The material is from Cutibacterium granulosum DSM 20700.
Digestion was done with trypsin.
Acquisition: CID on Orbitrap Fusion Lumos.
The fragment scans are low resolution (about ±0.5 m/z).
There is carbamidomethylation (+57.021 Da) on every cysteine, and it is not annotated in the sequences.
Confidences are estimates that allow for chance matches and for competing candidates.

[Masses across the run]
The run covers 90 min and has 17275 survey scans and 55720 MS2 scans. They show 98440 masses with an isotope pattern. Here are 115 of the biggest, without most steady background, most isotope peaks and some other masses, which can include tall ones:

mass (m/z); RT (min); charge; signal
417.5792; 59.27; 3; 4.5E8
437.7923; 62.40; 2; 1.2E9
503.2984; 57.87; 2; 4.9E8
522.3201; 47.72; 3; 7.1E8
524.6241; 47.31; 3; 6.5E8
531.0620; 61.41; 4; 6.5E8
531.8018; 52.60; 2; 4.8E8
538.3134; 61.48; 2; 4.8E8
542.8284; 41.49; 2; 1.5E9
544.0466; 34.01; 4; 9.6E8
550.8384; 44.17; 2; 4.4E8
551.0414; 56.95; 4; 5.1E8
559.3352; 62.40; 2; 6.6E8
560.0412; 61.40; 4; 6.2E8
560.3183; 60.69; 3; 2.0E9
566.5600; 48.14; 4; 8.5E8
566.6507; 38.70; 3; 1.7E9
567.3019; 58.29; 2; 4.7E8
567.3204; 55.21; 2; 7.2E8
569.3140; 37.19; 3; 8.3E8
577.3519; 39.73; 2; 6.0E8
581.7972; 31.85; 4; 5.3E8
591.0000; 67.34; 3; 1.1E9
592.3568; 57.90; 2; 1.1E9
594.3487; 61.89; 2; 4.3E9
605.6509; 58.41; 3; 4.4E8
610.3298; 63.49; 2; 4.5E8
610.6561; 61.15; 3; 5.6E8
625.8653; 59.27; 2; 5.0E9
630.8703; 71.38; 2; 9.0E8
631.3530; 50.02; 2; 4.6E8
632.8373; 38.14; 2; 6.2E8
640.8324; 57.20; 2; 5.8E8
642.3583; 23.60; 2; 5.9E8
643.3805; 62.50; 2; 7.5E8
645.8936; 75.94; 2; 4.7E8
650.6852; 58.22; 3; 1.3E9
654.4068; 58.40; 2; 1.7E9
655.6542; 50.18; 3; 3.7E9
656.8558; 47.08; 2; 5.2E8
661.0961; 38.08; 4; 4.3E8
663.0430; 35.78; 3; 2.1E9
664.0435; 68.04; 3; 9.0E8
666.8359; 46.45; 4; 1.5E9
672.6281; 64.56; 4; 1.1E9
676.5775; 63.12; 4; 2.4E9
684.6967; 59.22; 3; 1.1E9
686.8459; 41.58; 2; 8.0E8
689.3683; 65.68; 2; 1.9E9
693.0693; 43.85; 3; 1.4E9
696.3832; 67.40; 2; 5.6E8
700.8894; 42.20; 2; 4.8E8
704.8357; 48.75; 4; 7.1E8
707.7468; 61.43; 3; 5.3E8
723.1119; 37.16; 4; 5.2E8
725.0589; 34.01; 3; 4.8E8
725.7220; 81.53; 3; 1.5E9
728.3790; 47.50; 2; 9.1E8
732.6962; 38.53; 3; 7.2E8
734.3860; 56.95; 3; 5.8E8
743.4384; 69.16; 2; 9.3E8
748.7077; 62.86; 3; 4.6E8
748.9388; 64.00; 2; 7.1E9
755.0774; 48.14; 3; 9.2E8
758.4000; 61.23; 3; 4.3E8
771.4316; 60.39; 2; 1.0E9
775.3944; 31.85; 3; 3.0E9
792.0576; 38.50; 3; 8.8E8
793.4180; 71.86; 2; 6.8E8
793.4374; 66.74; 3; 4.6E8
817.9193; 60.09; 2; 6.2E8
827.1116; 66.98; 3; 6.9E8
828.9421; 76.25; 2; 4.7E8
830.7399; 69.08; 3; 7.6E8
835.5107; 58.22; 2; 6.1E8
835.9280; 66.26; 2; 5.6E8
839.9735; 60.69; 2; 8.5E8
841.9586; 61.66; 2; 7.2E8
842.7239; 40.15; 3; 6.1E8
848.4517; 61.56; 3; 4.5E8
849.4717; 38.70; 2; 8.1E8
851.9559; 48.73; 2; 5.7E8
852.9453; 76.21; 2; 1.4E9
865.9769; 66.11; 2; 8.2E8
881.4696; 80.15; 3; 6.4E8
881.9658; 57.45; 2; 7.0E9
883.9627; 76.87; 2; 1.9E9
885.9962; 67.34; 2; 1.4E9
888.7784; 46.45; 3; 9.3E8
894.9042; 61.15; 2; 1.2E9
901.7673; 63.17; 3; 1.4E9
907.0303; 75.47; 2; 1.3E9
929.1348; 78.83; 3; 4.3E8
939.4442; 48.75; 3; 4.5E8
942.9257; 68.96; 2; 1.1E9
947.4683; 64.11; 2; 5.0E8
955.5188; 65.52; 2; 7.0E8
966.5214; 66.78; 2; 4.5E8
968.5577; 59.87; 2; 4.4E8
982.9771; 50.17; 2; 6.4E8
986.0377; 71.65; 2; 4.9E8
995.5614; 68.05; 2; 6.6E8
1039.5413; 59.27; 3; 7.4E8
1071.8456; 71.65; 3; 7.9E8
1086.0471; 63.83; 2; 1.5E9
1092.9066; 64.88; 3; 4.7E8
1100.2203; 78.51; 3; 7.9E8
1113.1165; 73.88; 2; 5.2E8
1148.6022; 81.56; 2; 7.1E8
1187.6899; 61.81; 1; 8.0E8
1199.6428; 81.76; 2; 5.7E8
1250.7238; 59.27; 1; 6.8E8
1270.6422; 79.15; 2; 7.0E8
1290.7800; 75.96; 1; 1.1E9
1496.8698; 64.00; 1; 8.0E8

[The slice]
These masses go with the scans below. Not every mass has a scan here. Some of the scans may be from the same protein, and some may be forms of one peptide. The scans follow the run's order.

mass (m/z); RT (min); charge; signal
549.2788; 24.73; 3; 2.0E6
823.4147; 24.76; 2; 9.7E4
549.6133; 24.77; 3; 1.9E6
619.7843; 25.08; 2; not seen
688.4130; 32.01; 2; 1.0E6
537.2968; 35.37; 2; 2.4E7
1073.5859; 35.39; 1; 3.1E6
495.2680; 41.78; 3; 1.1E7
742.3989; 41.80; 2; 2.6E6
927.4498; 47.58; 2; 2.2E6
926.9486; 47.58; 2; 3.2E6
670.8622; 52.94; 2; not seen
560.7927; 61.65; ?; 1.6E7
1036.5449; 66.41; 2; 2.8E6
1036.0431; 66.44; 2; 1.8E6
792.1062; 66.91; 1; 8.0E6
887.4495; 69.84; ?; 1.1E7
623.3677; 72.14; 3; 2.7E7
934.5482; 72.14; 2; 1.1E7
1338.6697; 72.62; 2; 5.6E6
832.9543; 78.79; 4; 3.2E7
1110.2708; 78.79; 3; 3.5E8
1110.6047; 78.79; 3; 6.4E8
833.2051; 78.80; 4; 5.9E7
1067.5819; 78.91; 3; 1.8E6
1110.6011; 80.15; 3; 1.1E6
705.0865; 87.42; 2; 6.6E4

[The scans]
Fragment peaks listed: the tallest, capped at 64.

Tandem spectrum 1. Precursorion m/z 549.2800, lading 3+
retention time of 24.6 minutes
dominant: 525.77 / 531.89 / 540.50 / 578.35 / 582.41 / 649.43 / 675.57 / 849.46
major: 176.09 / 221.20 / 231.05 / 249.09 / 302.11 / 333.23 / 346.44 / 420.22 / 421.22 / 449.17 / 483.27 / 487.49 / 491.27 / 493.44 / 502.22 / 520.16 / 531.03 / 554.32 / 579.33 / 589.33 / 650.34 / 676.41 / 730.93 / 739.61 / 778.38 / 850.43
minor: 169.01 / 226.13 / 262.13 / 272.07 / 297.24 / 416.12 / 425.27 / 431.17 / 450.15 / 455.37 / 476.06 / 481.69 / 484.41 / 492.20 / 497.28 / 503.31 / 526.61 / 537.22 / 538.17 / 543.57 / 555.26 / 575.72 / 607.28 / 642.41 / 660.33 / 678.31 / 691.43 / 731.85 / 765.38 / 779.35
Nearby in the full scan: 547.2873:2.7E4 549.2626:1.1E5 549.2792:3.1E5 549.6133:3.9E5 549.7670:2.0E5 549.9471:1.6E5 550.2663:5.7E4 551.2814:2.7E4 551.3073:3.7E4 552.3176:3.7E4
Labelled peaks: 272.07 y2 +PR, 497.28 y4 +PQ, 554.32 y5 +G, 691.43 y6 +H, 531.89 y11++, 582.41 y12++ +T, 675.57 y13++ +W, 739.61 y14++ +Q, 493.44 y14+++, 525.77 y15+++ +P, 169.01 b2 +AP, 297.24 b3 +Q, 483.27 b4 +W, 575.72 b12++, 543.57 p-H2O+++, 484.41 b4 isotope, 555.26 y5 isotope
Suggested sequence: APQWTGGGTVHGPQPR (99%)

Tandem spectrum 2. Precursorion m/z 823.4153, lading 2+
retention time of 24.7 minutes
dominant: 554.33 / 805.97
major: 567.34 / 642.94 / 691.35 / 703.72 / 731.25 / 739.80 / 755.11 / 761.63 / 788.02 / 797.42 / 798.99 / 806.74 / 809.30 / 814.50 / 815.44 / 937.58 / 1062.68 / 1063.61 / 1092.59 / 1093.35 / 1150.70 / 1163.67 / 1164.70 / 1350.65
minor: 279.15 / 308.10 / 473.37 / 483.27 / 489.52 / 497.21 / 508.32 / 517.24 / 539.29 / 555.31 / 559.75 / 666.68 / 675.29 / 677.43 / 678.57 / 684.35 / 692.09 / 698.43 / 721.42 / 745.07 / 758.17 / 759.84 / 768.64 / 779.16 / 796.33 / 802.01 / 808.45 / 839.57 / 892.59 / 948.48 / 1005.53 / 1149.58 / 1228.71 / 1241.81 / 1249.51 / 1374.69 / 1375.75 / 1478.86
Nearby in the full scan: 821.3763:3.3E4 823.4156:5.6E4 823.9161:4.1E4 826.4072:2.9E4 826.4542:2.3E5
The same neutral mass as scan 1, at another charge and at about the same time. Shared peaks include scan 1's b4, y4, y5, y6, y13++ and y14++.
Labelled peaks: 497.21 y4, 554.33 y5 +G, 691.35 y6 +H, 948.48 y9 +GTV, 1005.53 y10 +G, 1062.68 y11 +G, 1163.67 y12 +T, 675.29 y13++ +W, 739.80 y14++ +Q, 788.02 y15++ +P, 483.27 b4, 698.43 b7 +TGG, 1092.59 b11, 1149.58 b12 +G, 1374.69 b14 +PQ, 279.15 b3-H2O, 567.34 b5-NH3, 937.58 b10-H2O, 1228.71 b13-H2O, 814.50 p-H2O++, 555.31 y5 isotope, 1375.75 b14 isotope
Suggested sequence: APQWTGGGTVHGPQPR (99%)

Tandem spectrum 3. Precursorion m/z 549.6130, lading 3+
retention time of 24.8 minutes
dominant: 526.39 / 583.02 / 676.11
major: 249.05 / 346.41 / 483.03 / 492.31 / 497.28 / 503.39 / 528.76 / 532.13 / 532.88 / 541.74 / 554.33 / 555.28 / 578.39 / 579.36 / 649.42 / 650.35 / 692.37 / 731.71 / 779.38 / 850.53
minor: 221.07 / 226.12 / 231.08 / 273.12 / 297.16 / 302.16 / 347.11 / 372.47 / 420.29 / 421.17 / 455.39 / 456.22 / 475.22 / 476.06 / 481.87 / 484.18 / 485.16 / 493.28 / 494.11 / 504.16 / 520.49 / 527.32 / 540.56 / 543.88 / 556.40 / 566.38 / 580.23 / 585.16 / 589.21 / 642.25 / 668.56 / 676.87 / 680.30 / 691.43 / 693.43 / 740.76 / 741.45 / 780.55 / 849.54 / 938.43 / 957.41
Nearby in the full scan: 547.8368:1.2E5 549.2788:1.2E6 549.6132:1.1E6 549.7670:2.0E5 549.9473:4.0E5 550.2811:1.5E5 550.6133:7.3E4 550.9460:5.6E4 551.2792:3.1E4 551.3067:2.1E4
Labelled peaks: 497.28 y4, 554.33 y5 +G, 691.43 y6 +H, 346.41 y6++, 475.22 y9++ +GTV, 503.39 y10++ +G, 532.13 y11++ +G, 297.16 b3 +APQ, 680.30 b7-H2O, 938.43 b10-NH3
Suggested sequence: APQWTGGGTVHGPQPR via the M+1 peak (98%)

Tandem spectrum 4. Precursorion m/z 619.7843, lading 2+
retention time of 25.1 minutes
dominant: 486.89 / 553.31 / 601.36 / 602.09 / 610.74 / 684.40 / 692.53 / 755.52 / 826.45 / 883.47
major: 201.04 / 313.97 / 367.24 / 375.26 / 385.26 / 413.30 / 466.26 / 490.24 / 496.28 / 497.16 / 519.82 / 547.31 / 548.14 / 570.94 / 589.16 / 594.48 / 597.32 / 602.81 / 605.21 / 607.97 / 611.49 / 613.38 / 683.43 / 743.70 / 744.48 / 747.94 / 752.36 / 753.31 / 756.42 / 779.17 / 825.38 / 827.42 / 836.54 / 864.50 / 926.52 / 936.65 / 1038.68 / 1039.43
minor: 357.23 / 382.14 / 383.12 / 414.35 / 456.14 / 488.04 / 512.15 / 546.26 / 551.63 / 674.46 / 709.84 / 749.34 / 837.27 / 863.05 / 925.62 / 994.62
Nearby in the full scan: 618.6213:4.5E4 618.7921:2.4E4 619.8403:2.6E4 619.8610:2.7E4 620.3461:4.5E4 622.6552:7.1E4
Labelled peaks: 490.24 y4, 547.31 y5 +G, 864.50 y8 +ETS, 512.15 y10++ +SA, 375.26 b4, 605.21 b6 +ET, 692.53 b7 +S, 749.34 b8 +G, 836.54 b9 +S, 357.23 b4-H2O, 674.46 b7-H2O, 610.74 p-H2O++
Suggested sequence: SESAETSGSIDR (25%)

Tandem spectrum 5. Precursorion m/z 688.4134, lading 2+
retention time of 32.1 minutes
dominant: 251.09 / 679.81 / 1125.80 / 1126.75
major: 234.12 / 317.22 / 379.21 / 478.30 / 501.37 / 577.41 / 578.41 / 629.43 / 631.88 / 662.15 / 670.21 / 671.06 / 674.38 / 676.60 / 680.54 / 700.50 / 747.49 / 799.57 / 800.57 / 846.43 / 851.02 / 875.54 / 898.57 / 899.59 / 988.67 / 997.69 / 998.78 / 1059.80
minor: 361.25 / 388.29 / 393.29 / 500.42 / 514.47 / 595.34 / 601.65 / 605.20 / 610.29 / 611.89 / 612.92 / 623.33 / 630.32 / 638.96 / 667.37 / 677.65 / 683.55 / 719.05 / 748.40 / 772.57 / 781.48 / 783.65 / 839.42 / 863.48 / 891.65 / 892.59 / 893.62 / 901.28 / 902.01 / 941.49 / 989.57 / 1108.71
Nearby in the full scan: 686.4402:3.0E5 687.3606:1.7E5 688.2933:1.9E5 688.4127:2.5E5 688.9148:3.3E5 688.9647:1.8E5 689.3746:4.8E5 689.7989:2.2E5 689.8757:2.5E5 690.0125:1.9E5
Labelled peaks: 317.22 y3 +AAR, 388.29 y4 +A, 501.37 y5 +L, 629.43 y6 +Q, 700.50 y7 +A, 799.57 y8 +V, 898.57 y9 +V, 997.69 y10 +V, 1125.80 y11 +Q, 631.88 y12++ +H, 251.09 b2 +IH, 379.21 b3 +Q, 478.30 b4 +V, 577.41 b5 +V, 676.60 b6 +V, 747.49 b7 +A, 875.54 b8 +Q, 988.67 b9 +L, 1059.80 b10 +A, 601.65 b12++ +AA, 683.55 y7-NH3, 1108.71 y11-NH3, 361.25 b3-H2O, 679.81 p-H2O++, 578.41 b5 isotope, 677.65 b6 isotope, 748.40 b7 isotope, 989.57 b9 isotope, 998.78 y10 isotope, 1126.75 y11 isotope
Suggested sequence: IHQVVVAQLAAAR (99%)

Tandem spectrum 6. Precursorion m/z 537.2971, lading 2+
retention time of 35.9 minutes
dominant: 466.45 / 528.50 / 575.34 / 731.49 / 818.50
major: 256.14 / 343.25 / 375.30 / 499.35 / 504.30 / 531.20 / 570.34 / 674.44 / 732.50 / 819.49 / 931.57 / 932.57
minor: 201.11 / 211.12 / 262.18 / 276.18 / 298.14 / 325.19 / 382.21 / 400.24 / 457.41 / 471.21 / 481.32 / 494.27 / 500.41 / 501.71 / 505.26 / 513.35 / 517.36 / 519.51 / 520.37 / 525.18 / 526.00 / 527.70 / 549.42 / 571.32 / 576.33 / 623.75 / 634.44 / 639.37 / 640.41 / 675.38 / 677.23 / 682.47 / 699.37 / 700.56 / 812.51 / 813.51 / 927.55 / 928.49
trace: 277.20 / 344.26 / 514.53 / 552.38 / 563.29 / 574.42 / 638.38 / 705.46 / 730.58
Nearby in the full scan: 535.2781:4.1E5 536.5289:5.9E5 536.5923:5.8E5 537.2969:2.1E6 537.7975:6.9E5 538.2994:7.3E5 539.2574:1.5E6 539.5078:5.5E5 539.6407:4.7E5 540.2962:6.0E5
Labelled peaks: 262.18 y2 +DK, 375.30 y3 +L, 504.30 y4 +E, 575.34 y5 +A, 674.44 y6 +V, 731.49 y7 +G, 818.50 y8 +S, 931.57 y9 +L, 466.45 y9++, 256.14 b3 +AAL, 343.25 b4 +S, 400.24 b5 +G, 499.35 b6 +V, 570.34 b7 +A, 699.37 b8 +E, 812.51 b9 +L, 927.55 b10 +D, 457.41 y9-H2O++, 325.19 b4-H2O, 382.21 b5-H2O, 481.32 b6-H2O, 552.38 b7-H2O, 528.50 p-H2O++, 500.41 b6 isotope, 505.26 y4 isotope, 571.32 b7 isotope, 576.33 y5 isotope, 675.38 y6 isotope, 700.56 b8 isotope, 732.50 y7 isotope, 813.51 b9 isotope, 819.49 y8 isotope, 928.49 b10 isotope, 932.57 y9 isotope
Suggested sequence: AALSGVAELDK (99%)

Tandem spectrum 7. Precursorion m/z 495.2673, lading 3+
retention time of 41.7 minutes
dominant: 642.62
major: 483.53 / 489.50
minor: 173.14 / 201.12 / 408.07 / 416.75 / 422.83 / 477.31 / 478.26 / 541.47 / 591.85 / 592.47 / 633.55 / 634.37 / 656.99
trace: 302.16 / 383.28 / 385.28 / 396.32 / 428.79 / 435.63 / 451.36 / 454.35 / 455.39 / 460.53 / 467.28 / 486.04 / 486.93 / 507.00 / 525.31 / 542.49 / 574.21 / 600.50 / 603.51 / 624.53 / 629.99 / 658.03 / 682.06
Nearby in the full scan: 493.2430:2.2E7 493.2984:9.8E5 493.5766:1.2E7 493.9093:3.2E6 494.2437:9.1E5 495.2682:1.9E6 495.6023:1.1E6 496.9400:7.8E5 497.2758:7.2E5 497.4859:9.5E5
Labelled peaks: 541.47 y11++, 591.85 y12++ +T, 642.62 y13++ +T, 201.12 b2 +SL, 633.55 y13-H2O++, 422.83 y13-H2O+++, 173.14 a2, 489.50 p-H2O+++
Suggested sequence: SLTTTALEAAAAAHR (99%)

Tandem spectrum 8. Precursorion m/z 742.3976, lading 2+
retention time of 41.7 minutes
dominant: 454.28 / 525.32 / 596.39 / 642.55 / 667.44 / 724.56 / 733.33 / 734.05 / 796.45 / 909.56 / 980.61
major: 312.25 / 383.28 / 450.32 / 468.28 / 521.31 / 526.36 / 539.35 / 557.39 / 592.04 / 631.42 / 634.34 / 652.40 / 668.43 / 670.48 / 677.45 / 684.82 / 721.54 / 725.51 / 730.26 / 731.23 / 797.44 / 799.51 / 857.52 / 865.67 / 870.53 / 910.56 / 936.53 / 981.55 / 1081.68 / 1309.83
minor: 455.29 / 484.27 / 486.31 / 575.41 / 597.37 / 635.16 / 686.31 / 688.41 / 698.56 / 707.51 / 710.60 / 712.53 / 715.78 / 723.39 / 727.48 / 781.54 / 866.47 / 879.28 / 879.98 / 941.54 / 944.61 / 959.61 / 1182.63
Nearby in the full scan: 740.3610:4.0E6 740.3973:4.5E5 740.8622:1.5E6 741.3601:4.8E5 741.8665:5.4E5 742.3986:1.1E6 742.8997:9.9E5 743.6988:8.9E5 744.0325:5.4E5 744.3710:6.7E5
Labelled peaks: 312.25 y2 +HR, 383.28 y3 +A, 454.28 y4 +A, 525.32 y5 +A, 596.39 y6 +A, 667.44 y7 +A, 796.45 y8 +E, 909.56 y9 +L, 980.61 y10 +A, 1081.68 y11 +T, 1182.63 y12 +T, 592.04 y12++, 642.55 y13++ +T, 575.41 b6, 688.41 b7 +L, 959.61 b10 +EAA, 1309.83 b14, 486.31 b5-H2O, 557.39 b6-H2O, 670.48 b7-H2O, 799.51 b8-H2O, 870.53 b9-H2O, 941.54 b10-H2O, 733.33 p-H2O++, 455.29 y4 isotope, 526.36 y5 isotope, 597.37 y6 isotope, 668.43 y7 isotope, 797.44 y8 isotope, 910.56 y9 isotope, 981.55 y10 isotope
Suggested sequence: SLTTTALEAAAAAHR (99%)

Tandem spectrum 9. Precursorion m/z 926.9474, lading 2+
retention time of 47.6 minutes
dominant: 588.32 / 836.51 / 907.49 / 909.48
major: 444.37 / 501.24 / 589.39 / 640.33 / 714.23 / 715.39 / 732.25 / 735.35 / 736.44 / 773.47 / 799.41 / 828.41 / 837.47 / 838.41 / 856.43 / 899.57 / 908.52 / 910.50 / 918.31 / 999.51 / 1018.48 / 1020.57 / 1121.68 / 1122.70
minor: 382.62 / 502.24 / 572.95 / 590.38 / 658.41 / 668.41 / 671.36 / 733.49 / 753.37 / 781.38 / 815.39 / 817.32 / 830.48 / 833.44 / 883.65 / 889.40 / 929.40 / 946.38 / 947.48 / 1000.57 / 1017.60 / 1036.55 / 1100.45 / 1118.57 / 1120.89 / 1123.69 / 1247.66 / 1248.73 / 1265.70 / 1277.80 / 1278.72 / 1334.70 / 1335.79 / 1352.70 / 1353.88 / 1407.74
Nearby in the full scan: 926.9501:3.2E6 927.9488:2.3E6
Labelled peaks: 444.37 y4, 501.24 y5 +G, 588.32 y6 +S, 735.35 y7 +F, 836.51 y8 +T, 907.49 y9 +A, 1020.57 y10 +L, 1121.68 y11 +T, 1277.80 y13 +GV, 732.25 b7, 833.44 b8 +T, 946.38 b9 +L, 1017.60 b10 +A, 1118.57 b11 +T, 1265.70 b12 +F, 1352.70 b13 +S, 714.23 b7-H2O, 815.39 b8-H2O, 929.40 b9-NH3, 999.51 b10-H2O, 1100.45 b11-H2O, 1247.66 b12-H2O, 1334.70 b13-H2O, 502.24 y5 isotope, 589.39 y6 isotope, 837.47 y8 isotope, 908.52 y9 isotope, 1000.57 b10-H2O isotope, 1122.70 y11 isotope, 1353.88 b13 isotope
Suggested sequence: GTQCEGVTLATFSGPTAR (99%)

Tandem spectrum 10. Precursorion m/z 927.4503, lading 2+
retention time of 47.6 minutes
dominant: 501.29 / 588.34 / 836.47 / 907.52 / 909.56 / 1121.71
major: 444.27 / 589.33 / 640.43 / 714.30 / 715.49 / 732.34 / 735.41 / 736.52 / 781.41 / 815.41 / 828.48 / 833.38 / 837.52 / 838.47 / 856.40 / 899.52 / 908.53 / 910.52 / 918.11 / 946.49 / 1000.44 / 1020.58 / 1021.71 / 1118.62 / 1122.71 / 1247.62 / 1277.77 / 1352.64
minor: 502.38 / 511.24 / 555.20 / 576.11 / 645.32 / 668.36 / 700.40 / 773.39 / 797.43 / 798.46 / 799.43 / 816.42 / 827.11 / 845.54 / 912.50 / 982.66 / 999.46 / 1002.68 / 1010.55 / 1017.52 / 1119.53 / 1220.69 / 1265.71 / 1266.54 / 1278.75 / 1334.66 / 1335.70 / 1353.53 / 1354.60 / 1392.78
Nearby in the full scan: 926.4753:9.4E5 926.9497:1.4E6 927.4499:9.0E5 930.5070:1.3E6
Labelled peaks: 444.27 y4, 501.29 y5 +G, 588.34 y6 +S, 735.41 y7 +F, 836.47 y8 +T, 907.52 y9 +A, 1020.58 y10 +L, 1121.71 y11 +T, 1220.69 y12 +V, 1277.77 y13 +G, 576.11 b5, 732.34 b7 +GV, 833.38 b8 +T, 946.49 b9 +L, 1017.52 b10 +A, 1118.62 b11 +T, 1265.71 b12 +F, 1352.64 b13 +S, 714.30 b7-H2O, 815.41 b8-H2O, 999.46 b10-H2O, 1000.44 b10-NH3, 1247.62 b12-H2O, 1334.66 b13-H2O, 918.11 p-H2O++, 502.38 y5 isotope, 589.33 y6 isotope, 715.49 b7-H2O isotope, 837.52 y8 isotope, 908.53 y9 isotope, 1021.71 y10 isotope, 1119.53 b11 isotope, 1122.71 y11 isotope, 1278.75 y13 isotope, 1335.70 b13-H2O isotope, 1353.53 b13 isotope
Suggested sequence: GTQCEGVTLATFSGPTAR via the M+1 peak (99%)

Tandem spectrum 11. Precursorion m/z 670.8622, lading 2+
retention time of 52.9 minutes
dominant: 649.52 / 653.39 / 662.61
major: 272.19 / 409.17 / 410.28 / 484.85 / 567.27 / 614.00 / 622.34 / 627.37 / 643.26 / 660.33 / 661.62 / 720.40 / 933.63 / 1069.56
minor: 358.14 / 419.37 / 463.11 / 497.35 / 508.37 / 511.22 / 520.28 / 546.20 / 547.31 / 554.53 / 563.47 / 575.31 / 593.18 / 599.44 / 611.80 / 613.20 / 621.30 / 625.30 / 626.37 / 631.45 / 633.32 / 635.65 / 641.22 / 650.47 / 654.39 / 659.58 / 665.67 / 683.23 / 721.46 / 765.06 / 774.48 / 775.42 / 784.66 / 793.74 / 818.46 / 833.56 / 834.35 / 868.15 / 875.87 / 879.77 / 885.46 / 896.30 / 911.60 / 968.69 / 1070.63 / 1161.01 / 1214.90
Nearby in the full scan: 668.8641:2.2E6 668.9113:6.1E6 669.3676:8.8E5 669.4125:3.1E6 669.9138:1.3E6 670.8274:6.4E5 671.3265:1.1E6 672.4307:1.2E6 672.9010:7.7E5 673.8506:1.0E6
Labelled peaks: -
Suggested sequence: no confident match

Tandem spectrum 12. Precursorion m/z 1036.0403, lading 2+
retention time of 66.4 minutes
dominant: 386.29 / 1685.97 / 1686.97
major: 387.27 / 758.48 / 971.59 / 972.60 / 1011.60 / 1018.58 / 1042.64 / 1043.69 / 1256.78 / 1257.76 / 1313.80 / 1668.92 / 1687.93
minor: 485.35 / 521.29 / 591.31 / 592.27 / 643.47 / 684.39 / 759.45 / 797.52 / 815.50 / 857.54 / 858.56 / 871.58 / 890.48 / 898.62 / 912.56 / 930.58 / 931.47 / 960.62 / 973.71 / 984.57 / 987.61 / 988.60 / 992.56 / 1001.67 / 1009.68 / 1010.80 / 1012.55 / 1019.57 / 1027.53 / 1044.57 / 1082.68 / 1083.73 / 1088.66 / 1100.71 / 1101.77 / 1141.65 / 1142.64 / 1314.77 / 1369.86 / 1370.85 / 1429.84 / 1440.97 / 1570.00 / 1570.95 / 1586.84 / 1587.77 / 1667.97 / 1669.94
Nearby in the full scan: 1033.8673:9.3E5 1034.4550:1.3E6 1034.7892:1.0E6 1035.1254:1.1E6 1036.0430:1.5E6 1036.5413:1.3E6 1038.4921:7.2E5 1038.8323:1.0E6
Labelled peaks: 386.29 y4, 485.35 y5 +V, 643.47 y7 +SA, 758.48 y8 +D, 857.54 y9 +V, 971.59 y10 +N, 1042.64 y11 +A, 1141.65 y12 +V, 1256.78 y13 +D, 1369.86 y14 +L, 1440.97 y15 +A, 1570.00 y16 +E, 815.50 b8, 930.58 b9 +D, 1100.71 b11 +VA, 1313.80 b13 +NV, 1586.84 b16 +DSA, 1685.97 b17 +V, 684.39 b7-H2O, 797.52 b8-H2O, 912.56 b9-H2O, 1011.60 b10-H2O, 1082.68 b11-H2O, 1667.97 b17-H2O, 1668.92 b17-NH3, 1001.67 a10, 387.27 y4 isotope, 759.45 y8 isotope, 858.56 y9 isotope, 972.60 y10 isotope, 1012.55 b10-H2O isotope, 1043.69 y11 isotope, 1083.73 b11-H2O isotope, 1101.77 b11 isotope, 1142.64 y12 isotope, 1257.76 y13 isotope, 1314.77 b13 isotope, 1370.85 y14 isotope, 1570.95 y16 isotope, 1669.94 b17-NH3 isotope, 1686.97 b17 isotope
Suggested sequence: MGTVIEALDVANVDSAVPAAK (99%)

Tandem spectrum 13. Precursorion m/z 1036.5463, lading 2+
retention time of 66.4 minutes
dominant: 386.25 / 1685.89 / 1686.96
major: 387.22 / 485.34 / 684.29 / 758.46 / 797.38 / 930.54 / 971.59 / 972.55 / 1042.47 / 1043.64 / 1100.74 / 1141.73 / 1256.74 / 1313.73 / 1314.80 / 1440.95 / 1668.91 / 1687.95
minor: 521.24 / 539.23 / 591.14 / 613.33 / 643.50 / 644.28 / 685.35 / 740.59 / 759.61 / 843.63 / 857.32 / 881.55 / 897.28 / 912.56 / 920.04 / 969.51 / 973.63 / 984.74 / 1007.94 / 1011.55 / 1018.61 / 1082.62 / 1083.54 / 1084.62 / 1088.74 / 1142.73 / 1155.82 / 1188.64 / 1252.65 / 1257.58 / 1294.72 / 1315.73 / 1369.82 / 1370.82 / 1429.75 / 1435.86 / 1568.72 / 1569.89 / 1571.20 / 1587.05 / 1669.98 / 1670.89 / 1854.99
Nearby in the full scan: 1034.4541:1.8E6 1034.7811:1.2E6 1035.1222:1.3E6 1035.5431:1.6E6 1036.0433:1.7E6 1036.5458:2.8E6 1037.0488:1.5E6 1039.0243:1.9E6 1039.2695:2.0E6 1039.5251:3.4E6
Labelled peaks: 386.25 y4, 485.34 y5 +V, 643.50 y7 +SA, 758.46 y8 +D, 971.59 y10 +NV, 1042.47 y11 +A, 1141.73 y12 +V, 1256.74 y13 +D, 1369.82 y14 +L, 1440.95 y15 +A, 1569.89 y16 +E, 930.54 b9, 1100.74 b11 +VA, 1313.73 b13 +NV, 1685.89 b17, 539.23 y6-NH3, 613.33 b6-H2O, 684.29 b7-H2O, 797.38 b8-H2O, 912.56 b9-H2O, 1011.55 b10-H2O, 1082.62 b11-H2O, 1668.91 b17-NH3, 387.22 y4 isotope, 685.35 b7-H2O isotope, 759.61 y8 isotope, 972.55 y10 isotope, 1083.54 b11-H2O isotope, 1142.73 y12 isotope, 1257.58 y13 isotope, 1314.80 b13 isotope, 1370.82 y14 isotope, 1669.98 b17-NH3 isotope, 1686.96 b17 isotope
Suggested sequence: MGTVIEALDVANVDSAVPAAK via the M+1 peak (99%)

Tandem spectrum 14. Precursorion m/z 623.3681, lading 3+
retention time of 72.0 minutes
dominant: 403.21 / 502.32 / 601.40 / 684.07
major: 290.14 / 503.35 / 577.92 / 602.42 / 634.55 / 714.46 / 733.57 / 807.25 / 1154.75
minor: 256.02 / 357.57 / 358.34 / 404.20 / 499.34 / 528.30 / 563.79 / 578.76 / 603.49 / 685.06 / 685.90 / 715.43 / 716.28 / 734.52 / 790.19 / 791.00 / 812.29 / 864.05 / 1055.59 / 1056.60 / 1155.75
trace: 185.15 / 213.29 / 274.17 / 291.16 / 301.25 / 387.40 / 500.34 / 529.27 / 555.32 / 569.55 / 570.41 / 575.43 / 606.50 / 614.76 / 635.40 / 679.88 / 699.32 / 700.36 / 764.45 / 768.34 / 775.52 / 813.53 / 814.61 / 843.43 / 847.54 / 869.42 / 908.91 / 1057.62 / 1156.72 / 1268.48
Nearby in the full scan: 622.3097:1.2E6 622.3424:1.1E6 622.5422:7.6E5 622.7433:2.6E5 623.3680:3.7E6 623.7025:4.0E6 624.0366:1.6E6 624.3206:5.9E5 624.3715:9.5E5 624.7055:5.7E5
Against scan 6, this peptide measures about 794.50 Da heavier. The peaks in common include that scan's b6, b7 and b8.
Labelled peaks: 290.14 y2 +DR, 403.21 y3 +L, 502.32 y4 +V, 601.40 y5 +V, 301.25 y5++, 714.46 y6 +L, 807.25 y15++, 499.34 b6, 570.41 b7 +A, 699.32 b8 +E, 1055.59 b11 +LDK, 528.30 b11++, 1154.75 b12 +V, 577.92 b12++, 634.55 b13++ +L, 684.07 b14++ +V, 733.57 b15++ +V, 790.19 b16++ +L, 847.54 b17++ +D, 404.20 y3 isotope, 503.35 y4 isotope, 602.42 y5 isotope, 715.43 y6 isotope, 1155.75 b12 isotope
Suggested sequence: AALSGVAELDKVLVVLDR (99%)

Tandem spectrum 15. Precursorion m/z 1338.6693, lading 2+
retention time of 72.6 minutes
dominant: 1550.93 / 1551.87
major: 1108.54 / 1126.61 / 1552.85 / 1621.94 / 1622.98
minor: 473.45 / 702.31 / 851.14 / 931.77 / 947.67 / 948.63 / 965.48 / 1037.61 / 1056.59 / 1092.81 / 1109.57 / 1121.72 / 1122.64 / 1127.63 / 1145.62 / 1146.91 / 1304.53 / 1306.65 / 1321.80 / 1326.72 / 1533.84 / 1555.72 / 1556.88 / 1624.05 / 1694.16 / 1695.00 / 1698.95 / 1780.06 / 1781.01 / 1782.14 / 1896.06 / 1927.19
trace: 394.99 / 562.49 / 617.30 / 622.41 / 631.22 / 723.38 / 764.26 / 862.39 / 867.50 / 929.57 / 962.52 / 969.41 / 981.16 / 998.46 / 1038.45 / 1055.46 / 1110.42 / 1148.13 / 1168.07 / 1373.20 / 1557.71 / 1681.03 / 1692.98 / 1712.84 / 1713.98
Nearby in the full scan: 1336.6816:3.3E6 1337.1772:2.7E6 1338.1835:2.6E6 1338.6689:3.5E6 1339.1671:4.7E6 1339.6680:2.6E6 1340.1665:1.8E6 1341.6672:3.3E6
Labelled peaks: 622.41 y5, 965.48 y8 +DEV, 1121.72 y10 +GV, 1550.93 y14, 1621.94 y15 +A, 1692.98 y16 +A, 1780.06 y17 +S, 1055.46 b9, 1126.61 b10 +A, 1555.72 b14, 947.67 y8-H2O, 1533.84 y14-NH3, 473.45 b4-H2O, 1037.61 b9-H2O, 1108.54 b10-H2O, 1127.63 b10 isotope, 1551.87 y14 isotope, 1781.01 y17 isotope
Suggested sequence: TYLLYQDSAAPQGFGVDEVNLTFK (90%)

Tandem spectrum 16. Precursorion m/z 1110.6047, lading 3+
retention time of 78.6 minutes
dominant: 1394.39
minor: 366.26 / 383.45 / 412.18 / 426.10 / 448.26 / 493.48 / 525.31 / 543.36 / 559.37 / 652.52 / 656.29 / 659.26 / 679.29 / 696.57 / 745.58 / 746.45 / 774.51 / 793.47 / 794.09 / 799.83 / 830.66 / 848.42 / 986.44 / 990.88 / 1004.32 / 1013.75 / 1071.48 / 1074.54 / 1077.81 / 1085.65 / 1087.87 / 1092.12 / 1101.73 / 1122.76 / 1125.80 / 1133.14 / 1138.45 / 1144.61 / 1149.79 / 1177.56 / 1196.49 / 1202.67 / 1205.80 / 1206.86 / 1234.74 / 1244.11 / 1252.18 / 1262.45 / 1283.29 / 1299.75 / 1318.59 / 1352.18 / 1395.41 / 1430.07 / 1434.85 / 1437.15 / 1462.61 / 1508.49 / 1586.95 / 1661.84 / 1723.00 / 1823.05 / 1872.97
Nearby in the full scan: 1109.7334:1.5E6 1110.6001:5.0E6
Labelled peaks: 1125.80 y11, 793.47 y15++, 1122.76 y21++, 1196.49 y22++ +F, 1394.39 y26++, 1508.49 y28++ +DL, 543.36 b6, 412.18 b5-H2O, 525.31 b6-H2O, 679.29 b8-H2O
Suggested sequence: AGSVDLPGEIFDVDTN(deam)IPLIHQVVVAQLAAAR (60%)

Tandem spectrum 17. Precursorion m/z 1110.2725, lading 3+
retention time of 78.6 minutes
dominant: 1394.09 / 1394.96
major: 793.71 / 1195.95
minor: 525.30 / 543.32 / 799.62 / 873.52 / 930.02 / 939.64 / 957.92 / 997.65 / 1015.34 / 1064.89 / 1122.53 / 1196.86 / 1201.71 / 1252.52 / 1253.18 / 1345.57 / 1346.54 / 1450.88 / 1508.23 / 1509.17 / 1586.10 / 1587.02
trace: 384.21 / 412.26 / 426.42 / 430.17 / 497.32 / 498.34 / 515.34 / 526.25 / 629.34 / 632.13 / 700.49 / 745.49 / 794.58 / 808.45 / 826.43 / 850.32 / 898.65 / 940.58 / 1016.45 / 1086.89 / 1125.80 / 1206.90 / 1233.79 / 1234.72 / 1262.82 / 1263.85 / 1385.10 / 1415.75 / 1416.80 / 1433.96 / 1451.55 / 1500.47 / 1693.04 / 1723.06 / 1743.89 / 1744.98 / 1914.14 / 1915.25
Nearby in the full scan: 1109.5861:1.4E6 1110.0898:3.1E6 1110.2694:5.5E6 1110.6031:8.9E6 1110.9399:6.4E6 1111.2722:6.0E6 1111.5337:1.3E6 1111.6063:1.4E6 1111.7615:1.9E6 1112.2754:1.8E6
Relative to scan 5, the neutral mass is about 1952.98 Da heavier. The peaks in common include scan 5's y6, y7, y8, y9, y10, y11 and y12++.
Labelled peaks: 629.34 y6, 700.49 y7 +A, 799.62 y8 +V, 898.65 y9 +V, 997.65 y10 +V, 1125.80 y11 +Q, 1262.82 y12 +H, 632.13 y12++, 1586.10 y15 +PLI, 793.71 y15++, 850.32 y16++ +I, 1914.14 y18 +TN, 957.92 y18++, 1015.34 y19++ +D, 1064.89 y20++ +V, 1195.95 y22++ +FD, 1252.52 y23++ +I, 1345.57 y25++ +GE, 1394.09 y26++ +P, 430.17 b5, 543.32 b6 +L, 826.43 b9 +PGE, 939.64 b10 +I, 1201.71 b12 +FD, 1415.75 b14 +VD, 1743.89 b17 +TNI, 412.26 b5-H2O, 525.30 b6-H2O, 808.45 b9-H2O, 526.25 b6-H2O isotope, 940.58 b10 isotope, 1263.85 y12 isotope, 1416.80 b14 isotope, 1587.02 y15 isotope, 1744.98 b17 isotope, 1915.25 y18 isotope
Suggested sequence: AGSVDLPGEIFDVDTNIPLIHQVVVAQLAAAR (99%)

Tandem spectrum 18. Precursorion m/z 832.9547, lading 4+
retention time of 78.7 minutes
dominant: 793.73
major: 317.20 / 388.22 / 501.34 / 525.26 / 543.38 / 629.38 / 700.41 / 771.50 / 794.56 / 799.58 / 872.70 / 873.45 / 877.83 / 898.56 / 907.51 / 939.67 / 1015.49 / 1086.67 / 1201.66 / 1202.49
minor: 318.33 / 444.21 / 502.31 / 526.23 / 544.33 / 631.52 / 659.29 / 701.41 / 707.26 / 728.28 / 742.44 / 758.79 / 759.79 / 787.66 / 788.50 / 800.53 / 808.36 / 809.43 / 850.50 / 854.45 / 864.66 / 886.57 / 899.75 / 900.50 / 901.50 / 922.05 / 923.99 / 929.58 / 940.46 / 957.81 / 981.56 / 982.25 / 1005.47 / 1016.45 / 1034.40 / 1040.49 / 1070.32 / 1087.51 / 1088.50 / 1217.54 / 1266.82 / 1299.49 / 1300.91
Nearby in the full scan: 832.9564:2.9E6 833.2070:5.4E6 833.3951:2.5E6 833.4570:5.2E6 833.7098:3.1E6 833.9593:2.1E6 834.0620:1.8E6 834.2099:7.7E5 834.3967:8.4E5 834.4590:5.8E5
Same neutral mass as scan 17, in a different charge state and at about the same time. Recurring here: that scan's y6, y7, y8, y9, y15++, y16++, y18++ and y19++.
Labelled peaks: 317.20 y3 +AAR, 388.22 y4 +A, 501.34 y5 +L, 629.38 y6 +Q, 700.41 y7 +A, 799.58 y8 +V, 898.56 y9 +V, 793.73 y15++, 850.50 y16++ +I, 907.51 y17++ +N, 957.81 y18++ +T, 1015.49 y19++ +D, 929.58 y26+++, 543.38 b6, 1201.66 b12, 872.70 b17++, 1034.40 b20++ +PLI, 525.26 b6-H2O, 808.36 b9-H2O, 1086.67 b11 or y31+++, 502.31 y5 isotope, 526.23 b6-H2O isotope, 544.33 b6 isotope, 701.41 y7 isotope, 800.53 y8 isotope, 809.43 b9-H2O isotope, 899.75 y9 isotope, 1202.49 b12 isotope
Suggested sequence: AGSVDLPGEIFDVDTNIPLIHQVVVAQLAAAR (99%)

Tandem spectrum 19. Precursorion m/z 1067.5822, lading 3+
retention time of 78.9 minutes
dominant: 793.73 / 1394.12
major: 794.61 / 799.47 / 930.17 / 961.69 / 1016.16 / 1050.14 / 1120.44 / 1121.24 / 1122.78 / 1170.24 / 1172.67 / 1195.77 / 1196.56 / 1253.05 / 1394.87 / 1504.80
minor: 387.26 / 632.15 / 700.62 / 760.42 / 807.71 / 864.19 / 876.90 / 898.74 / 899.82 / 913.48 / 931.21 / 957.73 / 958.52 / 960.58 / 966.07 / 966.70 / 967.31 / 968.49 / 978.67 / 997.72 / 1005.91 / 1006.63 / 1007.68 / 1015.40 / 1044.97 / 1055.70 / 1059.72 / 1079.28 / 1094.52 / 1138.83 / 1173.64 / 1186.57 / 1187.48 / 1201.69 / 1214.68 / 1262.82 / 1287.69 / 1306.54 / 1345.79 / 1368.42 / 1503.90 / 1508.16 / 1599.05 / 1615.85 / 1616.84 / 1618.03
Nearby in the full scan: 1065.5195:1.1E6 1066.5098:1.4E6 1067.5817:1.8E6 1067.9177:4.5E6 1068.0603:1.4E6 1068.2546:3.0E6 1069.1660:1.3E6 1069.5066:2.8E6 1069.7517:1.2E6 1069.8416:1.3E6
Relative to scan 18, the neutral mass is about 128.06 Da lighter. Recurring here: scan 18's y7, y15++, y18++ and y19++.
Labelled peaks: 700.62 y7, 997.72 y10 +VVV, 1262.82 y12 +HQ, 632.15 y12++, 793.73 y15++ +PLI, 957.73 y18++ +TNI, 1015.40 y19++ +D, 1195.77 y22++ +FDV, 1394.12 y26++, 1508.16 y28++ +DL, 1172.67 b11, 1287.69 b12 +D, 1615.85 b15 +TNI, 913.48 b17++ +PL, 1201.69 b22++, 387.26 a4, 799.47 y8 or b15-H2O++, 898.74 y9 or y17-NH3++, 1055.70 y20-H2O++ or b10-H2O, 1173.64 b11 isotope, 1616.84 b15 isotope
Suggested sequence: SVDLPGEIFDVDTNIPLIHQVVVAQLAAAR (90%)

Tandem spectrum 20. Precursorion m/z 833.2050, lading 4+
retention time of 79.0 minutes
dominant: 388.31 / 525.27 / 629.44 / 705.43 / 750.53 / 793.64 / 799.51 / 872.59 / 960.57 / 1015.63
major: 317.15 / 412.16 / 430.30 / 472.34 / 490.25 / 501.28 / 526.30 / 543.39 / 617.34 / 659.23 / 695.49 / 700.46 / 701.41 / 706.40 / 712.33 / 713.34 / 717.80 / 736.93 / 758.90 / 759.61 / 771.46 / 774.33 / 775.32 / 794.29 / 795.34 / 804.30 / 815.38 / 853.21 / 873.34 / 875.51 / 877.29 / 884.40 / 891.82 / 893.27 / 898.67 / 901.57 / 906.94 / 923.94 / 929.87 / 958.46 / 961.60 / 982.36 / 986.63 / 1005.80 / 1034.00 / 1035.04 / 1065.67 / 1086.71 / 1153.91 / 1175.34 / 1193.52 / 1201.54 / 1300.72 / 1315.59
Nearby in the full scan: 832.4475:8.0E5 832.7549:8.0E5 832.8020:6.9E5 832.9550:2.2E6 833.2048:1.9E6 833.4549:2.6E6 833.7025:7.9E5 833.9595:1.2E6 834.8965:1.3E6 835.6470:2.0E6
Labelled peaks: 317.15 y3 +AAR, 388.31 y4 +A, 501.28 y5 +L, 629.44 y6 +Q, 700.46 y7 +A, 799.51 y8 +V, 898.67 y9 +V, 793.64 y15++, 929.87 y26+++, 1005.80 y28+++ +DL, 430.30 b5, 543.39 b6 +L, 1201.54 b12, 1300.72 b13 +V, 872.59 b17++, 1034.00 b20++ +PLI, 1315.59 b25++, 1086.71 b11 or y31+++
Suggested sequence: AGSVDLPGEIFDVDTNIPLIHQVVVAQLAAAR via the M+1 peak (75%); else AGSVDLPGEIFDVDTN(deam)IPLIHQVVVAQLAAAR (5%); else AGSVDLPGEIFDVDTNIPLIHQ(deam)VVVAQLAAAR (5%)

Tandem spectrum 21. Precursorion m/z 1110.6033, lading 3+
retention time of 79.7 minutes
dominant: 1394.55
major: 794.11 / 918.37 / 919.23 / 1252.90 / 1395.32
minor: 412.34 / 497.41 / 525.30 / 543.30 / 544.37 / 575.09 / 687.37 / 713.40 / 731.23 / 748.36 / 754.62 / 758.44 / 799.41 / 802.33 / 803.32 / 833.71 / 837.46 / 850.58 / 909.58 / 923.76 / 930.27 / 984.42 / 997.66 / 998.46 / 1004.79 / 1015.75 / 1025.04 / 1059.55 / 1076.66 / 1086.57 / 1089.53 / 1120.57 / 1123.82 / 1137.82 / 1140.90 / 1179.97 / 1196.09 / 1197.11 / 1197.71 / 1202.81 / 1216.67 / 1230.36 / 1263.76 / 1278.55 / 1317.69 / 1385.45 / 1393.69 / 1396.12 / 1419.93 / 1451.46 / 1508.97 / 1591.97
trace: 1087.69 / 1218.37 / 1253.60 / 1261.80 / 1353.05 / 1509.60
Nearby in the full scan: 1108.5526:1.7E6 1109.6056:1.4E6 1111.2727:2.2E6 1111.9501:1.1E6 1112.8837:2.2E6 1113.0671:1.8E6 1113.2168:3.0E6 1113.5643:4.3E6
Compared with scan 17, this peptide measures about 0.99 Da heavier. The peaks in common include that scan's y8, y10, y15++, y16++, y19++, y22++, y23++ and y26++.
Labelled peaks: 799.41 y8, 997.66 y10 +VV, 1263.76 y12 +HQ(deam), 794.11 y15++ +PLI, 850.58 y16++ +I, 1015.75 y19++ +DTN, 1196.09 y22++ +FDV, 1252.90 y23++ +I, 1394.55 y26++ +PGE, 930.27 y26+++, 543.30 b6, 1086.57 b11, 1216.67 b23++, 1385.45 y26-H2O++, 525.30 b6-H2O, 1087.69 b11 isotope
Suggested sequence: AGSVDLPGEIFDVDTNIPLIHQ(deam)VVVAQLAAAR (85%)

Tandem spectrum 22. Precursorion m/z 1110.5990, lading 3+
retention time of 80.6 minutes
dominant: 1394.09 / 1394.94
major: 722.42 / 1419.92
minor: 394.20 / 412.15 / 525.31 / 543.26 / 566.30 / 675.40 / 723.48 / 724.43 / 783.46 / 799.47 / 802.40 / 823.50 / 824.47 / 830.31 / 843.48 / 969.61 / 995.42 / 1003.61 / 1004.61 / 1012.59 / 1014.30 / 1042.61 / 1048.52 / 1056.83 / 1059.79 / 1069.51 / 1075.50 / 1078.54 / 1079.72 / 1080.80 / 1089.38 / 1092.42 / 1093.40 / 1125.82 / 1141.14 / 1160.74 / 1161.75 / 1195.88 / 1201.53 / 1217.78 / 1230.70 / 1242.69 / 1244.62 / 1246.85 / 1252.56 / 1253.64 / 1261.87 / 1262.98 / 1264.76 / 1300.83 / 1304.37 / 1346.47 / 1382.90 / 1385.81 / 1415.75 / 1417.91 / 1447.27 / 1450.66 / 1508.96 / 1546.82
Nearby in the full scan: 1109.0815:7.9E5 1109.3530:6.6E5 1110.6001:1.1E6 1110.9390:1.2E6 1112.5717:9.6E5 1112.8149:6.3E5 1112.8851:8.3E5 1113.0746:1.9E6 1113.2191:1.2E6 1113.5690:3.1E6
Same precursor as scan 21. A modification may sit on another residue here, which would move the fragments between the two sites. Recurring here: that scan's b6, y8 and y26++.
Labelled peaks: 799.47 y8, 1125.82 y11 +QVV, 1394.09 y26++, 1450.66 y27++ +L, 543.26 b6, 1201.53 b12, 1300.83 b13 +V, 1415.75 b14 +D, 412.15 b5-H2O, 525.31 b6-H2O
Suggested sequence: AGSVDLPGEIFDVDTN(deam)IPLIHQVVVAQLAAAR (75%)

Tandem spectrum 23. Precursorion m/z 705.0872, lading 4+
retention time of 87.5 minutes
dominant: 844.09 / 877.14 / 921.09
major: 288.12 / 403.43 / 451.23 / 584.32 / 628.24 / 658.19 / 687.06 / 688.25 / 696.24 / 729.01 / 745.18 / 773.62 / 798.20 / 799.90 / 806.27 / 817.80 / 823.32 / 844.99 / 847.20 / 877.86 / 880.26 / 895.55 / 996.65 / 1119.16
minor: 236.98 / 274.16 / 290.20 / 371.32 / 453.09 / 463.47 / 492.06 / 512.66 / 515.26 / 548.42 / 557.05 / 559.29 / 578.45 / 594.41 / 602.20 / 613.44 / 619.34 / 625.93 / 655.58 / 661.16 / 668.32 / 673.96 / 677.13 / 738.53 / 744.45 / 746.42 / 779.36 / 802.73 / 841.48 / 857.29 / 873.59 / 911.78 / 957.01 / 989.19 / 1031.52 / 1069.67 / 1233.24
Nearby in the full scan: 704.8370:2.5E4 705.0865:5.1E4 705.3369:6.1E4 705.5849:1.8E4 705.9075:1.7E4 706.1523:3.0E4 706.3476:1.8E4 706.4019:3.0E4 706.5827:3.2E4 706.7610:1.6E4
Labelled peaks: -
Suggested sequence: unassigned

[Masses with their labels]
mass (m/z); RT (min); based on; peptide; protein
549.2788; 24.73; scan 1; APQWTGGGTVHGPQPR; rplD
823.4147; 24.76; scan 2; APQWTGGGTVHGPQPR; rplD
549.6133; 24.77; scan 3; APQWTGGGTVHGPQPR via the M+1 peak; rplD
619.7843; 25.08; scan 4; SESAETSGSIDR (only a guess); PknH-like extracellular domain-containing protein (A0A9X5R1U7), if the peptide is right
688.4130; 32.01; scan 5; IHQVVVAQLAAAR; rplD
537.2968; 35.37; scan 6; AALSGVAELDK; rplD
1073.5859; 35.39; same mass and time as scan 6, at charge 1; AALSGVAELDK; rplD
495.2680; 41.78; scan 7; SLTTTALEAAAAAHR; PknH-like extracellular domain-containing protein (A0A9X5R1U7)
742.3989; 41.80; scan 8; SLTTTALEAAAAAHR; PknH-like extracellular domain-containing protein (A0A9X5R1U7)
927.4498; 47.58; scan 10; GTQCEGVTLATFSGPTAR via the M+1 peak; PknH-like extracellular domain-containing protein (A0A9X5R1U7)
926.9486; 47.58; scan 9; GTQCEGVTLATFSGPTAR; PknH-like extracellular domain-containing protein (A0A9X5R1U7)
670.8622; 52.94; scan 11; no label; -
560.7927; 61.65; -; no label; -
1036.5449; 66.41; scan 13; MGTVIEALDVANVDSAVPAAK via the M+1 peak; PknH-like extracellular domain-containing protein (A0A9X5R1U7)
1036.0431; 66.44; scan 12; MGTVIEALDVANVDSAVPAAK; PknH-like extracellular domain-containing protein (A0A9X5R1U7)
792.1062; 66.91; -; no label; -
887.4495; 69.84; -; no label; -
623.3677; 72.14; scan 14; AALSGVAELDKVLVVLDR; rplD
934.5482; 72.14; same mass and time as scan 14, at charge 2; AALSGVAELDKVLVVLDR; rplD
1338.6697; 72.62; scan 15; TYLLYQDSAAPQGFGVDEVNLTFK; PknH-like extracellular domain-containing protein (A0A9X5R1U7)
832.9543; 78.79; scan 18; AGSVDLPGEIFDVDTNIPLIHQVVVAQLAAAR; rplD
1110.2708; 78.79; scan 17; AGSVDLPGEIFDVDTNIPLIHQVVVAQLAAAR; rplD
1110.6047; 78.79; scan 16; AGSVDLPGEIFDVDTN(deam)IPLIHQVVVAQLAAAR (uncertain); rplD, if the peptide is right
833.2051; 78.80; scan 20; AGSVDLPGEIFDVDTNIPLIHQVVVAQLAAAR via the M+1 peak (uncertain); rplD
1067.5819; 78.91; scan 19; SVDLPGEIFDVDTNIPLIHQVVVAQLAAAR; rplD
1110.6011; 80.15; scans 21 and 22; AGSVDLPGEIFDVDTNIPLIHQ(deam)VVVAQLAAAR; rplD
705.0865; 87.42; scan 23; no label; -

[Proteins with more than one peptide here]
- Scans 1, 2, 3, 5, 6, 14, 17, 18, 19, 20 and 21: 6 peptides of Large ribosomal subunit protein uL4 (rplD, U1F7X2). These scans cover residues 17-48, 83-98 and 145-162 of its 292 residues. Scans 16 and 22 may belong here too.
- Scans 7, 8, 9, 10, 12, 13 and 15: 4 peptides of PknH-like extracellular domain-containing protein (L860_01715, A0A9X5R1U7). These scans cover residues 105-119, 377-397, 465-482 and 486-509 of its 616 residues. Scan 4 may belong here too.